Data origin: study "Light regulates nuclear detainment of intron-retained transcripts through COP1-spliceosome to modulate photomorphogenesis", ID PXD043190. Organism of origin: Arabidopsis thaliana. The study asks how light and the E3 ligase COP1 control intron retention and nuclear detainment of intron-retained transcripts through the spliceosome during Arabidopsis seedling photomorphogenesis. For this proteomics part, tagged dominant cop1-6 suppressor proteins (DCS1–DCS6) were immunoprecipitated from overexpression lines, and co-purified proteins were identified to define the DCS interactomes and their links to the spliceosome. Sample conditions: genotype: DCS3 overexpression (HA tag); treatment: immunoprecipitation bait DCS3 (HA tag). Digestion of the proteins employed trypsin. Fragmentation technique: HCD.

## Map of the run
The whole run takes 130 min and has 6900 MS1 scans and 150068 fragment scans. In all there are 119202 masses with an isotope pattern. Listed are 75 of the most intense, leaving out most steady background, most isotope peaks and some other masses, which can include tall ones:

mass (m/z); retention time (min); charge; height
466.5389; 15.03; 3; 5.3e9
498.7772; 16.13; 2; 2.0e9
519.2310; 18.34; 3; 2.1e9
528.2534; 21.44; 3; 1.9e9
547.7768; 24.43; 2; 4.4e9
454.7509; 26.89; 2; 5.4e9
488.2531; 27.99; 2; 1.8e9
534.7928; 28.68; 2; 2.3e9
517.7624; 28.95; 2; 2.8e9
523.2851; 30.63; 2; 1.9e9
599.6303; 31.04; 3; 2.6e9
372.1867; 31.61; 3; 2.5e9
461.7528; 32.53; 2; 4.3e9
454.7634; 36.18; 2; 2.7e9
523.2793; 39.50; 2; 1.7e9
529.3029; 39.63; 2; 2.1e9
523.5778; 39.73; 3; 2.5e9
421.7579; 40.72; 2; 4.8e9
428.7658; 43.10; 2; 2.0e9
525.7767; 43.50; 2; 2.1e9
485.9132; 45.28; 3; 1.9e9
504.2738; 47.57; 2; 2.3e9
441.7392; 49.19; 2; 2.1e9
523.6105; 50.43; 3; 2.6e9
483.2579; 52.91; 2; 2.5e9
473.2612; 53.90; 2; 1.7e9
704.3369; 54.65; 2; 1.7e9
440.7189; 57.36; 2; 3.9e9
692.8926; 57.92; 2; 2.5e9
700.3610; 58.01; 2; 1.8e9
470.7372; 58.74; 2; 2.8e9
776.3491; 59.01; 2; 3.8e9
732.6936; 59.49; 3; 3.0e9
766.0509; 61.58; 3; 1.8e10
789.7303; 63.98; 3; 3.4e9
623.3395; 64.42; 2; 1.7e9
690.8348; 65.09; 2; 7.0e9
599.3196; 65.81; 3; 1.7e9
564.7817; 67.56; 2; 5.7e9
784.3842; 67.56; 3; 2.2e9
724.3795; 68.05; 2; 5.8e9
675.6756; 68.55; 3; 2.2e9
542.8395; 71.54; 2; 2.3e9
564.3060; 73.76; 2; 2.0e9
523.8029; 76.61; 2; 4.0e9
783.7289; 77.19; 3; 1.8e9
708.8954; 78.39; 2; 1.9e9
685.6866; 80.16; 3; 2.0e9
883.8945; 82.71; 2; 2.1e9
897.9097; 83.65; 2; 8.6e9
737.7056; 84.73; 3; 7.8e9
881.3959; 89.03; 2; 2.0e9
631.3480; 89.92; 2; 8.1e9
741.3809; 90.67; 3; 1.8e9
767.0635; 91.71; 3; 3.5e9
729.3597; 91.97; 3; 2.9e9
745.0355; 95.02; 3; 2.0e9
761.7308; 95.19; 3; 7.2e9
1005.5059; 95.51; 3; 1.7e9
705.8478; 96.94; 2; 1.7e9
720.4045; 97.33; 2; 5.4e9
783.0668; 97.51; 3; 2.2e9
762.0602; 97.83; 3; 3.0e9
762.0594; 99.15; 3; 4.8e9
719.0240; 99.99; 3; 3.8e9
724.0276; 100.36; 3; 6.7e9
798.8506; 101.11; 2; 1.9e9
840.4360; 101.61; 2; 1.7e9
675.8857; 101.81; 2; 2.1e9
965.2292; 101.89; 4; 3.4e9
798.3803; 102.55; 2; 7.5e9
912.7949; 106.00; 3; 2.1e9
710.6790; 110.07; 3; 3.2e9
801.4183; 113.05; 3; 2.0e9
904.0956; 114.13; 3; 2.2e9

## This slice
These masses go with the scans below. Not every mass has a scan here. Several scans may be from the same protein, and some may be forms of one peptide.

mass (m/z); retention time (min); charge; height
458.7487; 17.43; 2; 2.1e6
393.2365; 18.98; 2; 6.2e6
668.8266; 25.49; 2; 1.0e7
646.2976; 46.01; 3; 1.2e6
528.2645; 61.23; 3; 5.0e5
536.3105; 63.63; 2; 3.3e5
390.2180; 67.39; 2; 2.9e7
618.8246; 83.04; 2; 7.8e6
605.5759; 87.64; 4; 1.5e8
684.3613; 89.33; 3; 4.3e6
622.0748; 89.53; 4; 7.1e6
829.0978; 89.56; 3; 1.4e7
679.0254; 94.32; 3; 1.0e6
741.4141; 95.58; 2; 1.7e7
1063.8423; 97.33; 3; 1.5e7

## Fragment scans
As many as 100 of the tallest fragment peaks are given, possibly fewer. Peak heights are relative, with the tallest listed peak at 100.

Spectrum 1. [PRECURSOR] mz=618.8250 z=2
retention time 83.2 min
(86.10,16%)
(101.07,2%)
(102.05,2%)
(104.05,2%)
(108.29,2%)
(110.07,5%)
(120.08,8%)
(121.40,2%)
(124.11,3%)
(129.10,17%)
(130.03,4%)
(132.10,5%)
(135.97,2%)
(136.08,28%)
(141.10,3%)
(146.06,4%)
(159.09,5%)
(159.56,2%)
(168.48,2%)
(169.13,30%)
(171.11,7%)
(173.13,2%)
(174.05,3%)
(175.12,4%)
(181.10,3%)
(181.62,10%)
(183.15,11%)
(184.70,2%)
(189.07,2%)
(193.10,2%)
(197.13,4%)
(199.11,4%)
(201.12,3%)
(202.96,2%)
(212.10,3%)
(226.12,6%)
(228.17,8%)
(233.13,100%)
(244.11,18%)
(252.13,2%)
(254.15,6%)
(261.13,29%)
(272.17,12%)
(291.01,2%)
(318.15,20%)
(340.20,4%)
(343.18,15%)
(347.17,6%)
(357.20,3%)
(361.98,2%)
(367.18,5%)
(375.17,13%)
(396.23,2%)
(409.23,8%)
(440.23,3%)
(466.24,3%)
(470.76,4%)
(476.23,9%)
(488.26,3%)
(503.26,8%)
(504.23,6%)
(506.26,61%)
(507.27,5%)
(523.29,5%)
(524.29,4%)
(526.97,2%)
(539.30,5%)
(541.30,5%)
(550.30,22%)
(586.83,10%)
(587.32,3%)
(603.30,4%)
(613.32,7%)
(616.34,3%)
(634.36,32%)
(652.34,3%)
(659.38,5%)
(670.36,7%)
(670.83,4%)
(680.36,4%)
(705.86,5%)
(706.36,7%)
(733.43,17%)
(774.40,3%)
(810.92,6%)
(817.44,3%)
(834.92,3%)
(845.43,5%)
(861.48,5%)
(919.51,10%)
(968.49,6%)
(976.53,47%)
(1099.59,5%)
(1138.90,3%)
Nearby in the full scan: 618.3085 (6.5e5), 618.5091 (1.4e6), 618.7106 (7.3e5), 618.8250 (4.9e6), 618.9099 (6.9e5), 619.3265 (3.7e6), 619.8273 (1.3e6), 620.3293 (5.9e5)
Peak annotations: y1 at 132.10, y5 at 506.26, y6 at 634.36, y7 at 733.43, y8 at 919.51, y9 at 976.53, b2 at 261.13, b3 at 318.15, b4 at 504.23, b5 at 603.30, b2-CH4SO at 197.13, b3-CH4SO at 254.15, b5-CH4SO at 539.30, b6-H2O^2 at 357.20, a2 at 233.13, a4 at 476.23, precursor-CH4SO^2 at 586.83, internal-IG at 171.11, internal-PGG at 212.10, internal-VK at 228.17, internal-GW at 244.11, internal-KPGG at 340.20, internal-GWV at 343.18, internal-PGGY at 375.17, immonium L/I at 86.10, immonium M at 104.05, immonium Y at 136.08, immonium W at 159.09
Proposed peptides:
1) M[Oxidation]IGWVKPGGYI	99%
Source protein: Phosphoethanolamine N-methyltransferase 2 (NMT2, Q944H0)

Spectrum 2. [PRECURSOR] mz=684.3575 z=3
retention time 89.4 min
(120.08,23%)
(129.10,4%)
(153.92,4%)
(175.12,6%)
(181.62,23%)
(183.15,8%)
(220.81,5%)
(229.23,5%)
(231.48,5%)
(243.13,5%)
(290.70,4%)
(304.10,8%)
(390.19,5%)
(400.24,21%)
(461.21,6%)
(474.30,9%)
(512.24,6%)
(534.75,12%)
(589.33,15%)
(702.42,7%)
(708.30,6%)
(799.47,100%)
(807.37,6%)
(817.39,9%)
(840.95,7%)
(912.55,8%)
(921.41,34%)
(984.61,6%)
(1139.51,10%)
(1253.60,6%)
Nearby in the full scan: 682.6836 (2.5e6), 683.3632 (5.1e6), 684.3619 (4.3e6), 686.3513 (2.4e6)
Peak annotations: y1 at 175.12, y4 at 474.30, y5 at 589.33, y6 at 702.42, y7 at 799.47, y7^2 at 400.24, y8 at 912.55, b8 at 708.30, b9 at 807.37, b10 at 921.41, b10^2 at 461.21, b11^2 at 534.75, b12 at 1139.51, immonium F at 120.08
Proposed peptides:
1) KGSGM[Oxidation]SSGVNFAIPIDTVVR	99%
Source protein: Protease Do-like 5, chloroplastic (DEGP5, Q9SEL7)

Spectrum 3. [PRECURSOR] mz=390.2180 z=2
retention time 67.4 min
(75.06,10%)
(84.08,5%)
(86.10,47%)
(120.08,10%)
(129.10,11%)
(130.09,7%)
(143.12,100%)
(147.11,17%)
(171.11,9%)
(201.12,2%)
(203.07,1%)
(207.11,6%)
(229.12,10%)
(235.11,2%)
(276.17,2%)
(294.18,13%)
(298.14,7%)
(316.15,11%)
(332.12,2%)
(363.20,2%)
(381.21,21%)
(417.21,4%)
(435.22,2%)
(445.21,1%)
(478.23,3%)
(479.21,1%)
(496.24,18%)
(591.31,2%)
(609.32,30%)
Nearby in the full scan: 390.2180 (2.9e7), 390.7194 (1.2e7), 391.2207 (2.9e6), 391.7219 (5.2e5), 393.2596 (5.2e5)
Peak annotations: y1 at 147.11, y2 at 294.18, y3 at 381.21, y4 at 496.24, y5 at 609.32, b2 at 171.11, y1-H2O at 129.10, y1-NH3 at 130.09, y2-H2O at 276.17, y3-H2O at 363.20, y4-H2O at 478.23, y4-NH3 at 479.21, y5-H2O at 591.31, a2 at 143.12, internal-ID-CO at 201.12, internal-DS at 203.07, internal-SF-CO at 207.11, internal-ID at 229.12, internal-SF at 235.11, internal-IDS-H2O at 298.14, internal-IDS at 316.15, immonium K-NH3 at 84.08, immonium L/I at 86.10, immonium F at 120.08
Proposed peptides:
1) GIIDSFK	98%
Source protein: Hydroxyproline-rich glycoprotein family protein (At3g26910, Q9LW19)

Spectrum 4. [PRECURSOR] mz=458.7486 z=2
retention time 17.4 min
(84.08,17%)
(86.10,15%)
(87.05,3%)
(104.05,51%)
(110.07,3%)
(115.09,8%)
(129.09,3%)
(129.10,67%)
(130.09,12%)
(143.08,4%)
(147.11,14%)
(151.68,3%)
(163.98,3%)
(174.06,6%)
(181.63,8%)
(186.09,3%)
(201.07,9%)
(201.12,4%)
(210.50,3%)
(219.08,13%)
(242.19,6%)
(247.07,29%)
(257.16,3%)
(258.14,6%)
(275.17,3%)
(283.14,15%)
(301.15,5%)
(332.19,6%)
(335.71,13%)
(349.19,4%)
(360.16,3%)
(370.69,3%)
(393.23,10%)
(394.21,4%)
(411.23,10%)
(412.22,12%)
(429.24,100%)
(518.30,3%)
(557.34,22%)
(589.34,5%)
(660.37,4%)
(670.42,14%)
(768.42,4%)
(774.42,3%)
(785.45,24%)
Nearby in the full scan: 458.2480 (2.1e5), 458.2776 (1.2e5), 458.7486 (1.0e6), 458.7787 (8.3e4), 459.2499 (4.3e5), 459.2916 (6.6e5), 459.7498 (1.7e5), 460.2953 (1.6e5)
Peak annotations: y1 at 147.11, y2 at 275.17, y3 at 332.19, y4 at 429.24, y5 at 557.34, y6 at 670.42, y6^2 at 335.71, y7 at 785.45, y7^2 at 393.23, b2 at 247.07, b3 at 360.16, y1-H2O at 129.10, y1-NH3 at 130.09, y2-H2O at 257.16, y2-NH3 at 258.14, y4-H2O at 411.23, y4-NH3 at 412.22, y7-NH3 at 768.42, a2 at 219.08, internal-GQ at 186.09, internal-LK at 242.19, internal-PGQ at 283.14, immonium K-NH3 at 84.08, immonium L/I at 86.10, immonium M at 104.05
Proposed peptides:
1) MDLKPGQK	99%
Source protein: Phosphoethanolamine N-methyltransferase 2 (NMT2, Q944H0)

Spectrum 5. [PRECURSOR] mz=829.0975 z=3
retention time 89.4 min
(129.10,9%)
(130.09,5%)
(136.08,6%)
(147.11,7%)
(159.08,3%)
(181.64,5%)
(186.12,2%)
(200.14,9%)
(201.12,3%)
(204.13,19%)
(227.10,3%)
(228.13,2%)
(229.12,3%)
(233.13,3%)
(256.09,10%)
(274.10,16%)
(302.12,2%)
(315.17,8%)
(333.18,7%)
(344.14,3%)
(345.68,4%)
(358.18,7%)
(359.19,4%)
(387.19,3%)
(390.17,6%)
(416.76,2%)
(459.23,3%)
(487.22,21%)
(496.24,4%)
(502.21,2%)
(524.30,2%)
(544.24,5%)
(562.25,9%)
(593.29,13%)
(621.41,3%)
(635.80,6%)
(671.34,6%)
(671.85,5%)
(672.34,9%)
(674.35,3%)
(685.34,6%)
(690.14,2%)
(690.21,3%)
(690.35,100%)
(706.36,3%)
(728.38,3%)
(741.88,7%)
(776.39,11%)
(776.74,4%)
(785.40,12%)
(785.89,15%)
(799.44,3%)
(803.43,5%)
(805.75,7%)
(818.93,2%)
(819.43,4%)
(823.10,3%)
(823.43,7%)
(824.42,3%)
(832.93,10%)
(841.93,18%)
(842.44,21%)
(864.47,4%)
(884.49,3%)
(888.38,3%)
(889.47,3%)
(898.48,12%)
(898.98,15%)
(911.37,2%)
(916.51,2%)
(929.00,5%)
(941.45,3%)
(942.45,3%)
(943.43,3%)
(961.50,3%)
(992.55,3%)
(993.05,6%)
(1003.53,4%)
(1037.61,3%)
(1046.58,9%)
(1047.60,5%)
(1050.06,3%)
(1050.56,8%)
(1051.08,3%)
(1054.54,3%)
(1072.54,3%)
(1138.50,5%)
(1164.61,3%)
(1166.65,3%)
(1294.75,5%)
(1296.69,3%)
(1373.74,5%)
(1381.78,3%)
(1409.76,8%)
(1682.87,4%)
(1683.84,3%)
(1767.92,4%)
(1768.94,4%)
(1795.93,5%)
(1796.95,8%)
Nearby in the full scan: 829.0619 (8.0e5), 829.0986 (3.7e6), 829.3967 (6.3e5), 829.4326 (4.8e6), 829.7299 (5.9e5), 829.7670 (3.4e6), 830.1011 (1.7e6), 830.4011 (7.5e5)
Peak annotations: y1 at 147.11, y2 at 204.13, y3 at 333.18, y4 at 496.24, y5 at 593.29, y6 at 690.35, y6^2 at 345.68, y7 at 803.43, y8 at 916.51, y17^2 at 992.55, y18^2 at 1050.06, b2 at 159.08, b3 at 274.10, b4 at 387.19, b5 at 502.21, b11^2 at 635.80, b12^2 at 685.34, b13^2 at 741.88, b14^2 at 785.40, b15 at 1682.87, b15^2 at 841.93, b16 at 1795.93, b16^2 at 898.48, y1-H2O at 129.10, y1-NH3 at 130.09, y2-H2O at 186.12, y3-H2O at 315.17, y6-H2O at 672.34, b3-H2O at 256.09, b14-H2O^2 at 776.39, b15-H2O^2 at 832.93, b16-H2O^2 at 889.47, precursor-H2O^3 at 823.10, internal-LS at 201.12, internal-PE at 227.10, internal-DL at 229.12, internal-DLD at 344.14, internal-PPY at 358.18, internal-PYE at 390.17, internal-PPYE at 487.22, internal-PPYEG at 544.24, immonium Y at 136.08, b14^2 isotope at 785.89, precursor-H2O^3 isotope at 823.43, b15^2 isotope at 842.44, b16^2 isotope at 898.98, y17^2 isotope at 993.05, b16 isotope at 1796.95
Proposed peptides:
1) ASDLDKEERPEVLSLLPPYEGK	50%
2) ASDLDKEERPEVLSLIPPYEGK	50%
The sequence fits with Ile and with Leu.
Source protein: Phosphoethanolamine N-methyltransferase 2 (NMT2, Q944H0) (or a close relative)

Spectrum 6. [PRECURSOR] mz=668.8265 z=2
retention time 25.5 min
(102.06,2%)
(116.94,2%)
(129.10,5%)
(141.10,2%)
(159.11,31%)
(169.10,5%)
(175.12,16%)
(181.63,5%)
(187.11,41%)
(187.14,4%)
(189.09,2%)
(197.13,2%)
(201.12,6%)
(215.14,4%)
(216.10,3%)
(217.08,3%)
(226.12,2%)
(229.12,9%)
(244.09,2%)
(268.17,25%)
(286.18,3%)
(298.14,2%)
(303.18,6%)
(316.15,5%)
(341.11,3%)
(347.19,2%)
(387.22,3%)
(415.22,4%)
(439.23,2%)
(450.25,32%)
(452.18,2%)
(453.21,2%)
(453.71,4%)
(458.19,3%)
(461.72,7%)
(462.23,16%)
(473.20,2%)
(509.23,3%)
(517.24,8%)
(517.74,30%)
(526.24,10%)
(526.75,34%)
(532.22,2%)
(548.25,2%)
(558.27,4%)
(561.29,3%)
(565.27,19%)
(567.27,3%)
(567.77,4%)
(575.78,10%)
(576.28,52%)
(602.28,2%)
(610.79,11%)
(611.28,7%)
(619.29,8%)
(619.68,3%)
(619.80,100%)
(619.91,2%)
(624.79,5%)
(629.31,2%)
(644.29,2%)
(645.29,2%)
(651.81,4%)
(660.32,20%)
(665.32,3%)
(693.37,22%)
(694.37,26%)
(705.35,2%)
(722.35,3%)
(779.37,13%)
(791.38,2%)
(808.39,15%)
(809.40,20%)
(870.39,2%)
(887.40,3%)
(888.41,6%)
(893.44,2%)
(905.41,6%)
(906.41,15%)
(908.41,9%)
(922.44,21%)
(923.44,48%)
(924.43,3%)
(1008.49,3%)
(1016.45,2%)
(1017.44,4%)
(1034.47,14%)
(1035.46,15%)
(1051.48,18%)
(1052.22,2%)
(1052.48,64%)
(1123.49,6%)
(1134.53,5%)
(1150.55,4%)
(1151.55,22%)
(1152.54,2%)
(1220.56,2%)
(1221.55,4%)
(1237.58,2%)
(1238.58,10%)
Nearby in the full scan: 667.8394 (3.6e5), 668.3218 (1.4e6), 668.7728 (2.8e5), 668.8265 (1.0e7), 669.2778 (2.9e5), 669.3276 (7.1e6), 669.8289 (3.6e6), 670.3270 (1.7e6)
Peak annotations: y1 at 175.12, y2 at 303.18, y3 at 450.25, y4 at 565.27, y5 at 693.37, y5^2 at 347.19, y6 at 808.39, y7 at 922.44, y7^2 at 461.72, y8 at 1051.48, y8^2 at 526.24, y9 at 1150.55, y9^2 at 575.78, y10 at 1237.58, y10^2 at 619.29, b2 at 187.11, b3 at 286.18, b4 at 415.22, b6 at 644.29, b8 at 887.40, b9 at 1034.47, b9^2 at 517.74, y7-NH3 at 905.41, y7-NH3^2 at 453.21, y8-H2O^2 at 517.24, y9-NH3^2 at 567.27, y10-NH3 at 1220.56, b2-H2O at 169.10, b3-H2O at 268.17, b9-NH3^2 at 509.23, a2 at 159.11, a4 at 387.22, internal-VE-CO at 201.12, internal-EN-CO at 216.10, internal-VE at 229.12, internal-EN at 244.09, internal-SVE-H2O at 298.14, internal-SVE at 316.15, internal-VEND at 458.19, internal-NDKD at 473.20, immonium E at 102.06, y9-NH3^2 isotope at 567.77
Proposed peptides:
1) VSVENDKDFQR	99%
Source protein: Phosphoethanolamine N-methyltransferase 2 (NMT2, Q944H0)

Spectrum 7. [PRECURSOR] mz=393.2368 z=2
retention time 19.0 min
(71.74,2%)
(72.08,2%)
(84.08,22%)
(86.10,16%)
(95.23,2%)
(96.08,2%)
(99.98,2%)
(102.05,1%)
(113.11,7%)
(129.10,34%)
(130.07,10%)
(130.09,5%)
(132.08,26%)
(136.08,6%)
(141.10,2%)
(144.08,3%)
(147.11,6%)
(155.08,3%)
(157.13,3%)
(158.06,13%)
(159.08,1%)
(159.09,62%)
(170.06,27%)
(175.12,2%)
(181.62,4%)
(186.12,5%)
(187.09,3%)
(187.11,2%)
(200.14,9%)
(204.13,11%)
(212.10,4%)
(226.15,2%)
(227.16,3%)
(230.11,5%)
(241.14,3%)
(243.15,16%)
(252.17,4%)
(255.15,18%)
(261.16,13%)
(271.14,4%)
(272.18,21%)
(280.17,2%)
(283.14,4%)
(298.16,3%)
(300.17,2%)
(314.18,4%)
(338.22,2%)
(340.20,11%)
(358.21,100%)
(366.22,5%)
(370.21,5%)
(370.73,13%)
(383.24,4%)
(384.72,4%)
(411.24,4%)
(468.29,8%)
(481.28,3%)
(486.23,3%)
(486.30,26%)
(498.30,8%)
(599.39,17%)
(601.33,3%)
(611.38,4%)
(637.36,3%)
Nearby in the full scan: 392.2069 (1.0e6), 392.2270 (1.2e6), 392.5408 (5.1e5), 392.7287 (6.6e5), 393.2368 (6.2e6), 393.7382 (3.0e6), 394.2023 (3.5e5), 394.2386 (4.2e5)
Peak annotations: y1 at 147.11, y2 at 204.13, y3 at 261.16, y4 at 358.21, y5 at 486.30, y6 at 599.39, b2 at 300.17, y1-H2O at 129.10, y1-NH3 at 130.09, y2-H2O at 186.12, y2-NH3 at 187.11, y4-H2O at 340.20, b3-NH3 at 411.24, a2 at 272.18, precursor-NH3^2 at 384.72, internal-PG at 155.08, internal-PGG at 212.10, internal-KP at 226.15, immonium K-NH3 at 84.08, immonium L/I at 86.10, immonium W at 159.09
Proposed peptides:
1) WLKPGGK	99%
Source protein: Phosphoethanolamine N-methyltransferase 2 (NMT2, Q944H0) (or a close relative)

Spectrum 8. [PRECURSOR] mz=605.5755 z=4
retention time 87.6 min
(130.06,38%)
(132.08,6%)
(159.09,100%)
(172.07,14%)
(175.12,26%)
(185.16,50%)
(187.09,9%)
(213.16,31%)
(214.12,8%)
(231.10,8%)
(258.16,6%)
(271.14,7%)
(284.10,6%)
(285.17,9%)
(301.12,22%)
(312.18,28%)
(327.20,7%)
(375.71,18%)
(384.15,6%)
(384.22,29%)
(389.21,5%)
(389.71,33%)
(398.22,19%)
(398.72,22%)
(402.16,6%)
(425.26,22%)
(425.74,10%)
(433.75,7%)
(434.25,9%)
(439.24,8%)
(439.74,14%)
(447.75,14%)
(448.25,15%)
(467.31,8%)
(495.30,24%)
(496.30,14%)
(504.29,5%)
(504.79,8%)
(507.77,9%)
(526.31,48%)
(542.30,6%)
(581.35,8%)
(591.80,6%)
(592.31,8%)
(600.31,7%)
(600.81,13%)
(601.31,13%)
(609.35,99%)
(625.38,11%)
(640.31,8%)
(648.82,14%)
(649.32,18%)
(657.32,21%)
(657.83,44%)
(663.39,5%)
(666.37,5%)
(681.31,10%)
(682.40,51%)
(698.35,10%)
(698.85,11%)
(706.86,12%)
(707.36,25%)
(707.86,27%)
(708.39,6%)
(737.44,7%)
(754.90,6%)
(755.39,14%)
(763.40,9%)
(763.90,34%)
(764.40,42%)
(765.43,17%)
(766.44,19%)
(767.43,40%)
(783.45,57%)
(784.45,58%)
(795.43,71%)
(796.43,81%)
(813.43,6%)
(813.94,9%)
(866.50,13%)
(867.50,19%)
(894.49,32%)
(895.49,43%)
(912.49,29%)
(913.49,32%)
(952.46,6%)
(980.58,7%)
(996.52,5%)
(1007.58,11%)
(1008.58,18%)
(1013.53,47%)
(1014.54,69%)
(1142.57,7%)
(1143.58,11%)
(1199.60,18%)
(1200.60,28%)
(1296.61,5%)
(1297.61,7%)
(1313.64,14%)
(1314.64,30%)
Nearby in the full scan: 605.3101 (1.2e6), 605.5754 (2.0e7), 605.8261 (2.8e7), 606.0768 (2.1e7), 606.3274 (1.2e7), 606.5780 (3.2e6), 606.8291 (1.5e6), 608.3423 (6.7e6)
Peak annotations: no ion series assigned
Proposed peptides: unassigned

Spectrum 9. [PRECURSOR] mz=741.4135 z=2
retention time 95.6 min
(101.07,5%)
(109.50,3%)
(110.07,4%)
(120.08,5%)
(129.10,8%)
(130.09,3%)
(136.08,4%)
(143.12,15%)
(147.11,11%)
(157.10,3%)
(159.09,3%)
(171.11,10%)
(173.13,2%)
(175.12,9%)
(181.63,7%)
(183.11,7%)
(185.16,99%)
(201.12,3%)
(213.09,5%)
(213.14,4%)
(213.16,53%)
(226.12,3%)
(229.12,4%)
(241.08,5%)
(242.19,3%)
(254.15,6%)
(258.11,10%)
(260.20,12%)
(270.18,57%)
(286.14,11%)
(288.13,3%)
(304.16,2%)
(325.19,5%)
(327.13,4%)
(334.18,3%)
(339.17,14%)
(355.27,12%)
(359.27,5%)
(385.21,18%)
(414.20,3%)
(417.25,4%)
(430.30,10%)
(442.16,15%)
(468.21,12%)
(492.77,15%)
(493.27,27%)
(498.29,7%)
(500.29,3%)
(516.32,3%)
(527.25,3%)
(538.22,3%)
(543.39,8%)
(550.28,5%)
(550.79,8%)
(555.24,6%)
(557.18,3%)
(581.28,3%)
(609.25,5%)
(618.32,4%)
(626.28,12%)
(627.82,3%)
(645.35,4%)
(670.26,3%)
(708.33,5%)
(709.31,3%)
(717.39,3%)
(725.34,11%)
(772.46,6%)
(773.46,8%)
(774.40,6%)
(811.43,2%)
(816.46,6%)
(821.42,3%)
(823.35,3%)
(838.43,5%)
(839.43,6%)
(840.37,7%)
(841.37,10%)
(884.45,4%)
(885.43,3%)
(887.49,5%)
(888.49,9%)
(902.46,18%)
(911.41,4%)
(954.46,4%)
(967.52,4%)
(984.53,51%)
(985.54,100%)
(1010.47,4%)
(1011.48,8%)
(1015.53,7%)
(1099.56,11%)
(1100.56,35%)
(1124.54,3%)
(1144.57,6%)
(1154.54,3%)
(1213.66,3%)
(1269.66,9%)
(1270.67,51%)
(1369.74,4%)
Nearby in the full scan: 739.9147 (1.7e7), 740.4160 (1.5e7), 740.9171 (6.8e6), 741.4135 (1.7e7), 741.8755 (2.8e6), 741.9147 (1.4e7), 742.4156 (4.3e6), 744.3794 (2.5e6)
Peak annotations: y1 at 147.11, y2 at 260.20, y3 at 359.27, y4 at 430.30, y5 at 543.39, y7 at 772.46, y8 at 887.49, y9 at 984.53, y9^2 at 492.77, y10 at 1099.56, y10^2 at 550.28, y12 at 1269.66, b2 at 213.16, b3 at 270.18, b5 at 498.29, y1-H2O at 129.10, y1-NH3 at 130.09, y9-NH3 at 967.52, a2 at 185.16, a3 at 242.19, internal-GLD at 286.14, internal-PDN at 327.13, internal-VGLD at 385.21, internal-NDLA at 414.20, internal-DPDN at 442.16, internal-PDNDL at 555.24, internal-PDNDLA at 626.28
Proposed peptides:
1) IVGLDPDNDLAVLK	99%
Source protein: Protease Do-like 5, chloroplastic (DEGP5, Q9SEL7)

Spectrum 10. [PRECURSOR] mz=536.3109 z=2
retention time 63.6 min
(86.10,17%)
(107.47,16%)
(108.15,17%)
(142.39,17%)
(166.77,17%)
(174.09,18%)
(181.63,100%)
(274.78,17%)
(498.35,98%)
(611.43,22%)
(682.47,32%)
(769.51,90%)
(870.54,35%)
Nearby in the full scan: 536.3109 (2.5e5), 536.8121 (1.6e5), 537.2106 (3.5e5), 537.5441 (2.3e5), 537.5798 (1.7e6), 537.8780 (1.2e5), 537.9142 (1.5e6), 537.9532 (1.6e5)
Peak annotations: y4 at 498.35, y5 at 611.43, y6 at 682.47, y7 at 769.51, y8 at 870.54, a2 at 174.09, immonium L/I at 86.10
Proposed peptides:
1) NSTSAIPLLR	99%
Source protein: Anaphase-promoting complex subunit 1 (APC1, Q9FFF9)

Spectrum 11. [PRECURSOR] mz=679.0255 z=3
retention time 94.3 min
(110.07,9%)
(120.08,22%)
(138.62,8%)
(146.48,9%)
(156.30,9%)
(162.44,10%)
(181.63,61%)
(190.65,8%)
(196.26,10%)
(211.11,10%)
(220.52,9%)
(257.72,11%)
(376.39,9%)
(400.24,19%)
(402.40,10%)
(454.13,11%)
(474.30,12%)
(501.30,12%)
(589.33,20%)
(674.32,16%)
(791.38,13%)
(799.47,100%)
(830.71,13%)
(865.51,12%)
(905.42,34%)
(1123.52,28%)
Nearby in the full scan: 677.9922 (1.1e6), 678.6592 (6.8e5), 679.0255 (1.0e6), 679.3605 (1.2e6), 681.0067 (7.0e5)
Compared with scan 2, this peptide measures about 16.00 Da lighter. Shared peaks include scan 2's y4, y5, y7 and y7^2. Moved by the same mass: scan 2's b9 to 791.38, b10 to 905.42, b12 to 1123.52.
Peak annotations: y4 at 474.30, y5 at 589.33, y7 at 799.47, y7^2 at 400.24, b9 at 791.38, b10 at 905.42, b12 at 1123.52, immonium F at 120.08
Proposed peptides:
1) KGSGMSSGVNFAIPIDTVVR	90%
Source protein: Protease Do-like 5, chloroplastic (DEGP5, Q9SEL7)

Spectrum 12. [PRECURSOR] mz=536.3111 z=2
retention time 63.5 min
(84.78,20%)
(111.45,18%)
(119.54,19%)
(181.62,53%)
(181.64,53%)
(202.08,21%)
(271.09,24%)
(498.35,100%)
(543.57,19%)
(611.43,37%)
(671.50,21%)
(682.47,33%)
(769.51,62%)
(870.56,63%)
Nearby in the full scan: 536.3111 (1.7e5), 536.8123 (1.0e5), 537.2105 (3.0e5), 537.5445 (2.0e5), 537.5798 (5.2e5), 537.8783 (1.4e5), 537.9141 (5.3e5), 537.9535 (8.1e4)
Same precursor as scan 10 and at about the same time. The peaks in common include that scan's y4, y5, y6 and y7.
Peak annotations: y4 at 498.35, y5 at 611.43, y6 at 682.47, y7 at 769.51, b2 at 202.08
Proposed peptides:
1) NSTSAIPLLR	99%
Source protein: Anaphase-promoting complex subunit 1 (APC1, Q9FFF9)

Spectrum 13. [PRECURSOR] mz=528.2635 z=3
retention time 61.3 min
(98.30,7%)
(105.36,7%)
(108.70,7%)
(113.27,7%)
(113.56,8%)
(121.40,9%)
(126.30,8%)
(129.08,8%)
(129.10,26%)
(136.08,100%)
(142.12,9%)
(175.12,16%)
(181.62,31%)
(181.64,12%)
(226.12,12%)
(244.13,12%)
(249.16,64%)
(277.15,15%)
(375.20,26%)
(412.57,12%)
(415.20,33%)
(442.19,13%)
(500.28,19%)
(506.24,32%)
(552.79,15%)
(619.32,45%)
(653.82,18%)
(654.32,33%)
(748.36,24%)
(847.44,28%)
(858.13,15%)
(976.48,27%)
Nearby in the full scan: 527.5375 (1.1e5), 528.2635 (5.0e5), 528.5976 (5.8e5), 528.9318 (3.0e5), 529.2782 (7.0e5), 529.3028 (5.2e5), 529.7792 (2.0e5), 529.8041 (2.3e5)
Peak annotations: y1 at 175.12, y3 at 375.20, y4 at 506.24, y5 at 619.32, y6 at 748.36, y7 at 847.44, y8 at 976.48, y9^2 at 552.79, y11^2 at 653.82, b2 at 277.15, a2 at 249.16, internal-DK at 244.13, immonium Y at 136.08
Proposed peptides:
1) YLSDKEVELMAER	99%
Source protein: Phosphoethanolamine N-methyltransferase 2 (NMT2, Q944H0)

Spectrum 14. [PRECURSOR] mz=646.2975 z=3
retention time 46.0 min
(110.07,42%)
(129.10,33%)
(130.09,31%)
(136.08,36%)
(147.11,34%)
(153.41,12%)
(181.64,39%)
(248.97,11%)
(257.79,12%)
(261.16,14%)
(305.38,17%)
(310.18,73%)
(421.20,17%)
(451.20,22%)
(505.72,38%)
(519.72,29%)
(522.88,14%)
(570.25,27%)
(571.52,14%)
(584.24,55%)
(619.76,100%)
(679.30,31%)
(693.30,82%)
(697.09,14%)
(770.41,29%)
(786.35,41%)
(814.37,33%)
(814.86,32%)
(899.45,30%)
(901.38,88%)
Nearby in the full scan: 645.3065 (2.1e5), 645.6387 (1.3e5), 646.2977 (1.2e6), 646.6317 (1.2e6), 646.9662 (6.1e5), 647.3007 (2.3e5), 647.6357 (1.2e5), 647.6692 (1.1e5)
Peak annotations: y1 at 147.11, y2 at 310.18, y6 at 770.41, y7 at 899.45, b6 at 786.35, b7 at 901.38, b7^2 at 451.20, b8^2 at 519.72, b9^2 at 584.24, b10^2 at 619.76, b11^2 at 693.30, y1-H2O at 129.10, y1-NH3 at 130.09, y3-H2O at 421.20, internal-FI at 261.16, immonium H at 110.07, immonium Y at 136.08
Proposed peptides:
1) HRFETDDHEAFIEYK	99%
Source protein: hypothetical protein (AT9943_LOCUS1897, A0A7G2DV77)

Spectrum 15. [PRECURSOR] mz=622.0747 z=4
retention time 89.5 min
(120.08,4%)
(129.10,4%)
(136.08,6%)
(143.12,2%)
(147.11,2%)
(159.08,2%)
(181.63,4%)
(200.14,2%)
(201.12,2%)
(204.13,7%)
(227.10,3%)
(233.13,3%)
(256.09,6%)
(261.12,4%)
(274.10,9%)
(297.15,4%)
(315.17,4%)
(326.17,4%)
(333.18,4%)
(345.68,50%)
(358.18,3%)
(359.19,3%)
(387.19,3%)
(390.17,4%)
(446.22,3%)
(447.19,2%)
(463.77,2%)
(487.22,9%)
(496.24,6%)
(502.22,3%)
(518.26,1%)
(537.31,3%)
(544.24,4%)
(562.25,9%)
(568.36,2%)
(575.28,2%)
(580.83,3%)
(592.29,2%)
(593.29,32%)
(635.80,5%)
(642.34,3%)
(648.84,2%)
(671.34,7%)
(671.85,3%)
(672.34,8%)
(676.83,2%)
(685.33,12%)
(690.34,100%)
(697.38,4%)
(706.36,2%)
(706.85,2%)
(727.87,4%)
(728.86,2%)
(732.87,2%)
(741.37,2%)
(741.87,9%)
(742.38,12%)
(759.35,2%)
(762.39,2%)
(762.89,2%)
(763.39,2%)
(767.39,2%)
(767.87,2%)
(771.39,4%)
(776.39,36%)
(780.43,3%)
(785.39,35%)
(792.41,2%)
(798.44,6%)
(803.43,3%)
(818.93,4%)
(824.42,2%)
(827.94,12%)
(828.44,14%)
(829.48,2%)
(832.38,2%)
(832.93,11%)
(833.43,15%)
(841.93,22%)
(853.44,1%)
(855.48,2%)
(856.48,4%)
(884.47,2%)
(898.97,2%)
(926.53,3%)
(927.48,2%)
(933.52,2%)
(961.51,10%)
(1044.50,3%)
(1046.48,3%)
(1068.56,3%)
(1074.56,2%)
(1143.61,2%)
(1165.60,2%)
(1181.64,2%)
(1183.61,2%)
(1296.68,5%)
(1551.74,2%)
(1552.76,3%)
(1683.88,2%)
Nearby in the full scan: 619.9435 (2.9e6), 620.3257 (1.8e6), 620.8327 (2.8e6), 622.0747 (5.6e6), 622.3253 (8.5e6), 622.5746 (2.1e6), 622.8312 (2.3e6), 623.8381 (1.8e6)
Peak annotations: y1 at 147.11, y2 at 204.13, y3 at 333.18, y4 at 496.24, y5 at 593.29, y5^2 at 297.15, y6 at 690.34, y6^2 at 345.68, y7 at 803.43, b2 at 159.08, b3 at 274.10, b4 at 387.19, b5 at 502.22, b7 at 759.35, b9 at 1044.50, b11^2 at 635.80, b12^2 at 685.33, b13^2 at 741.87, b14^2 at 785.39, b15^2 at 841.93, y1-H2O at 129.10, y3-H2O at 315.17, y5-H2O at 575.28, y6-H2O at 672.34, b3-H2O at 256.09, b12-NH3^2 at 676.83, b13-H2O^2 at 732.87, b14-H2O^2 at 776.39, b15-H2O^2 at 832.93, b15-NH3^2 at 833.43, a4 at 359.19, internal-LS at 201.12, internal-PE at 227.10, internal-PY-CO at 233.13, internal-PY at 261.12, internal-PEV at 326.17, internal-PPY at 358.18, internal-PYE at 390.17, internal-PYEG at 447.19, internal-PPYE at 487.22, internal-PPYEG at 544.24, immonium Y at 136.08, b13^2 isotope at 742.38
Proposed peptides:
1) ASDLDKEERPEVLSLLPPYEGK	50%
2) ASDLDKEERPEVLSLIPPYEGK	50%
The sequence fits with Ile and with Leu.
Source protein: Phosphoethanolamine N-methyltransferase 2 (NMT2, Q944H0) (or a close relative)

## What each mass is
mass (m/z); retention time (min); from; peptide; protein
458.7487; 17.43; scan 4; MDLKPGQK; NMT2
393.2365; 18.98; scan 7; WLKPGGK; NMT2 (or a close relative)
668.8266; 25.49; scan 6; VSVENDKDFQR; NMT2
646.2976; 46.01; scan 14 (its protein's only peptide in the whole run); HRFETDDHEAFIEYK; hypothetical protein (A0A7G2DV77) (rests on one peptide)
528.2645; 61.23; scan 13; YLSDKEVELMAER; NMT2
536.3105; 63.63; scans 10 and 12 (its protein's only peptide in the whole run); NSTSAIPLLR; APC1 (rests on one peptide)
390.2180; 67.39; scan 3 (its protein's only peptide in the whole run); GIIDSFK; Hydroxyproline-rich glycoprotein family protein (Q9LW19) (rests on one peptide)
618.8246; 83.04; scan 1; M[Oxidation]IGWVKPGGYI; NMT2
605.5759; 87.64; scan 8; no label; -
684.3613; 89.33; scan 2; KGSGM[Oxidation]SSGVNFAIPIDTVVR; DEGP5
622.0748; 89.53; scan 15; ASDLDKEERPEVLSLLPPYEGK (I or L uncertain); NMT2 (or a close relative)
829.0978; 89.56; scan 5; ASDLDKEERPEVLSLLPPYEGK (I or L uncertain); NMT2 (or a close relative)
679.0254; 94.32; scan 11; KGSGMSSGVNFAIPIDTVVR; DEGP5
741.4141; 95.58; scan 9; IVGLDPDNDLAVLK; DEGP5
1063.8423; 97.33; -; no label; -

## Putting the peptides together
- Scans 1, 4, 5, 6, 7, 13 and 15: 6 peptides of Phosphoethanolamine N-methyltransferase 2 (NMT2, Q944H0). These scans cover residues 34-55, 131-154, 229-239, 278-285 and 374-380 of its 491 residues. 2 of the peptides could also come from a close relative.
- Scans 2, 9 and 11: 2 peptides of Protease Do-like 5, chloroplastic (DEGP5, Q9SEL7). These scans cover residues 180-193 and 288-307 of its 323 residues.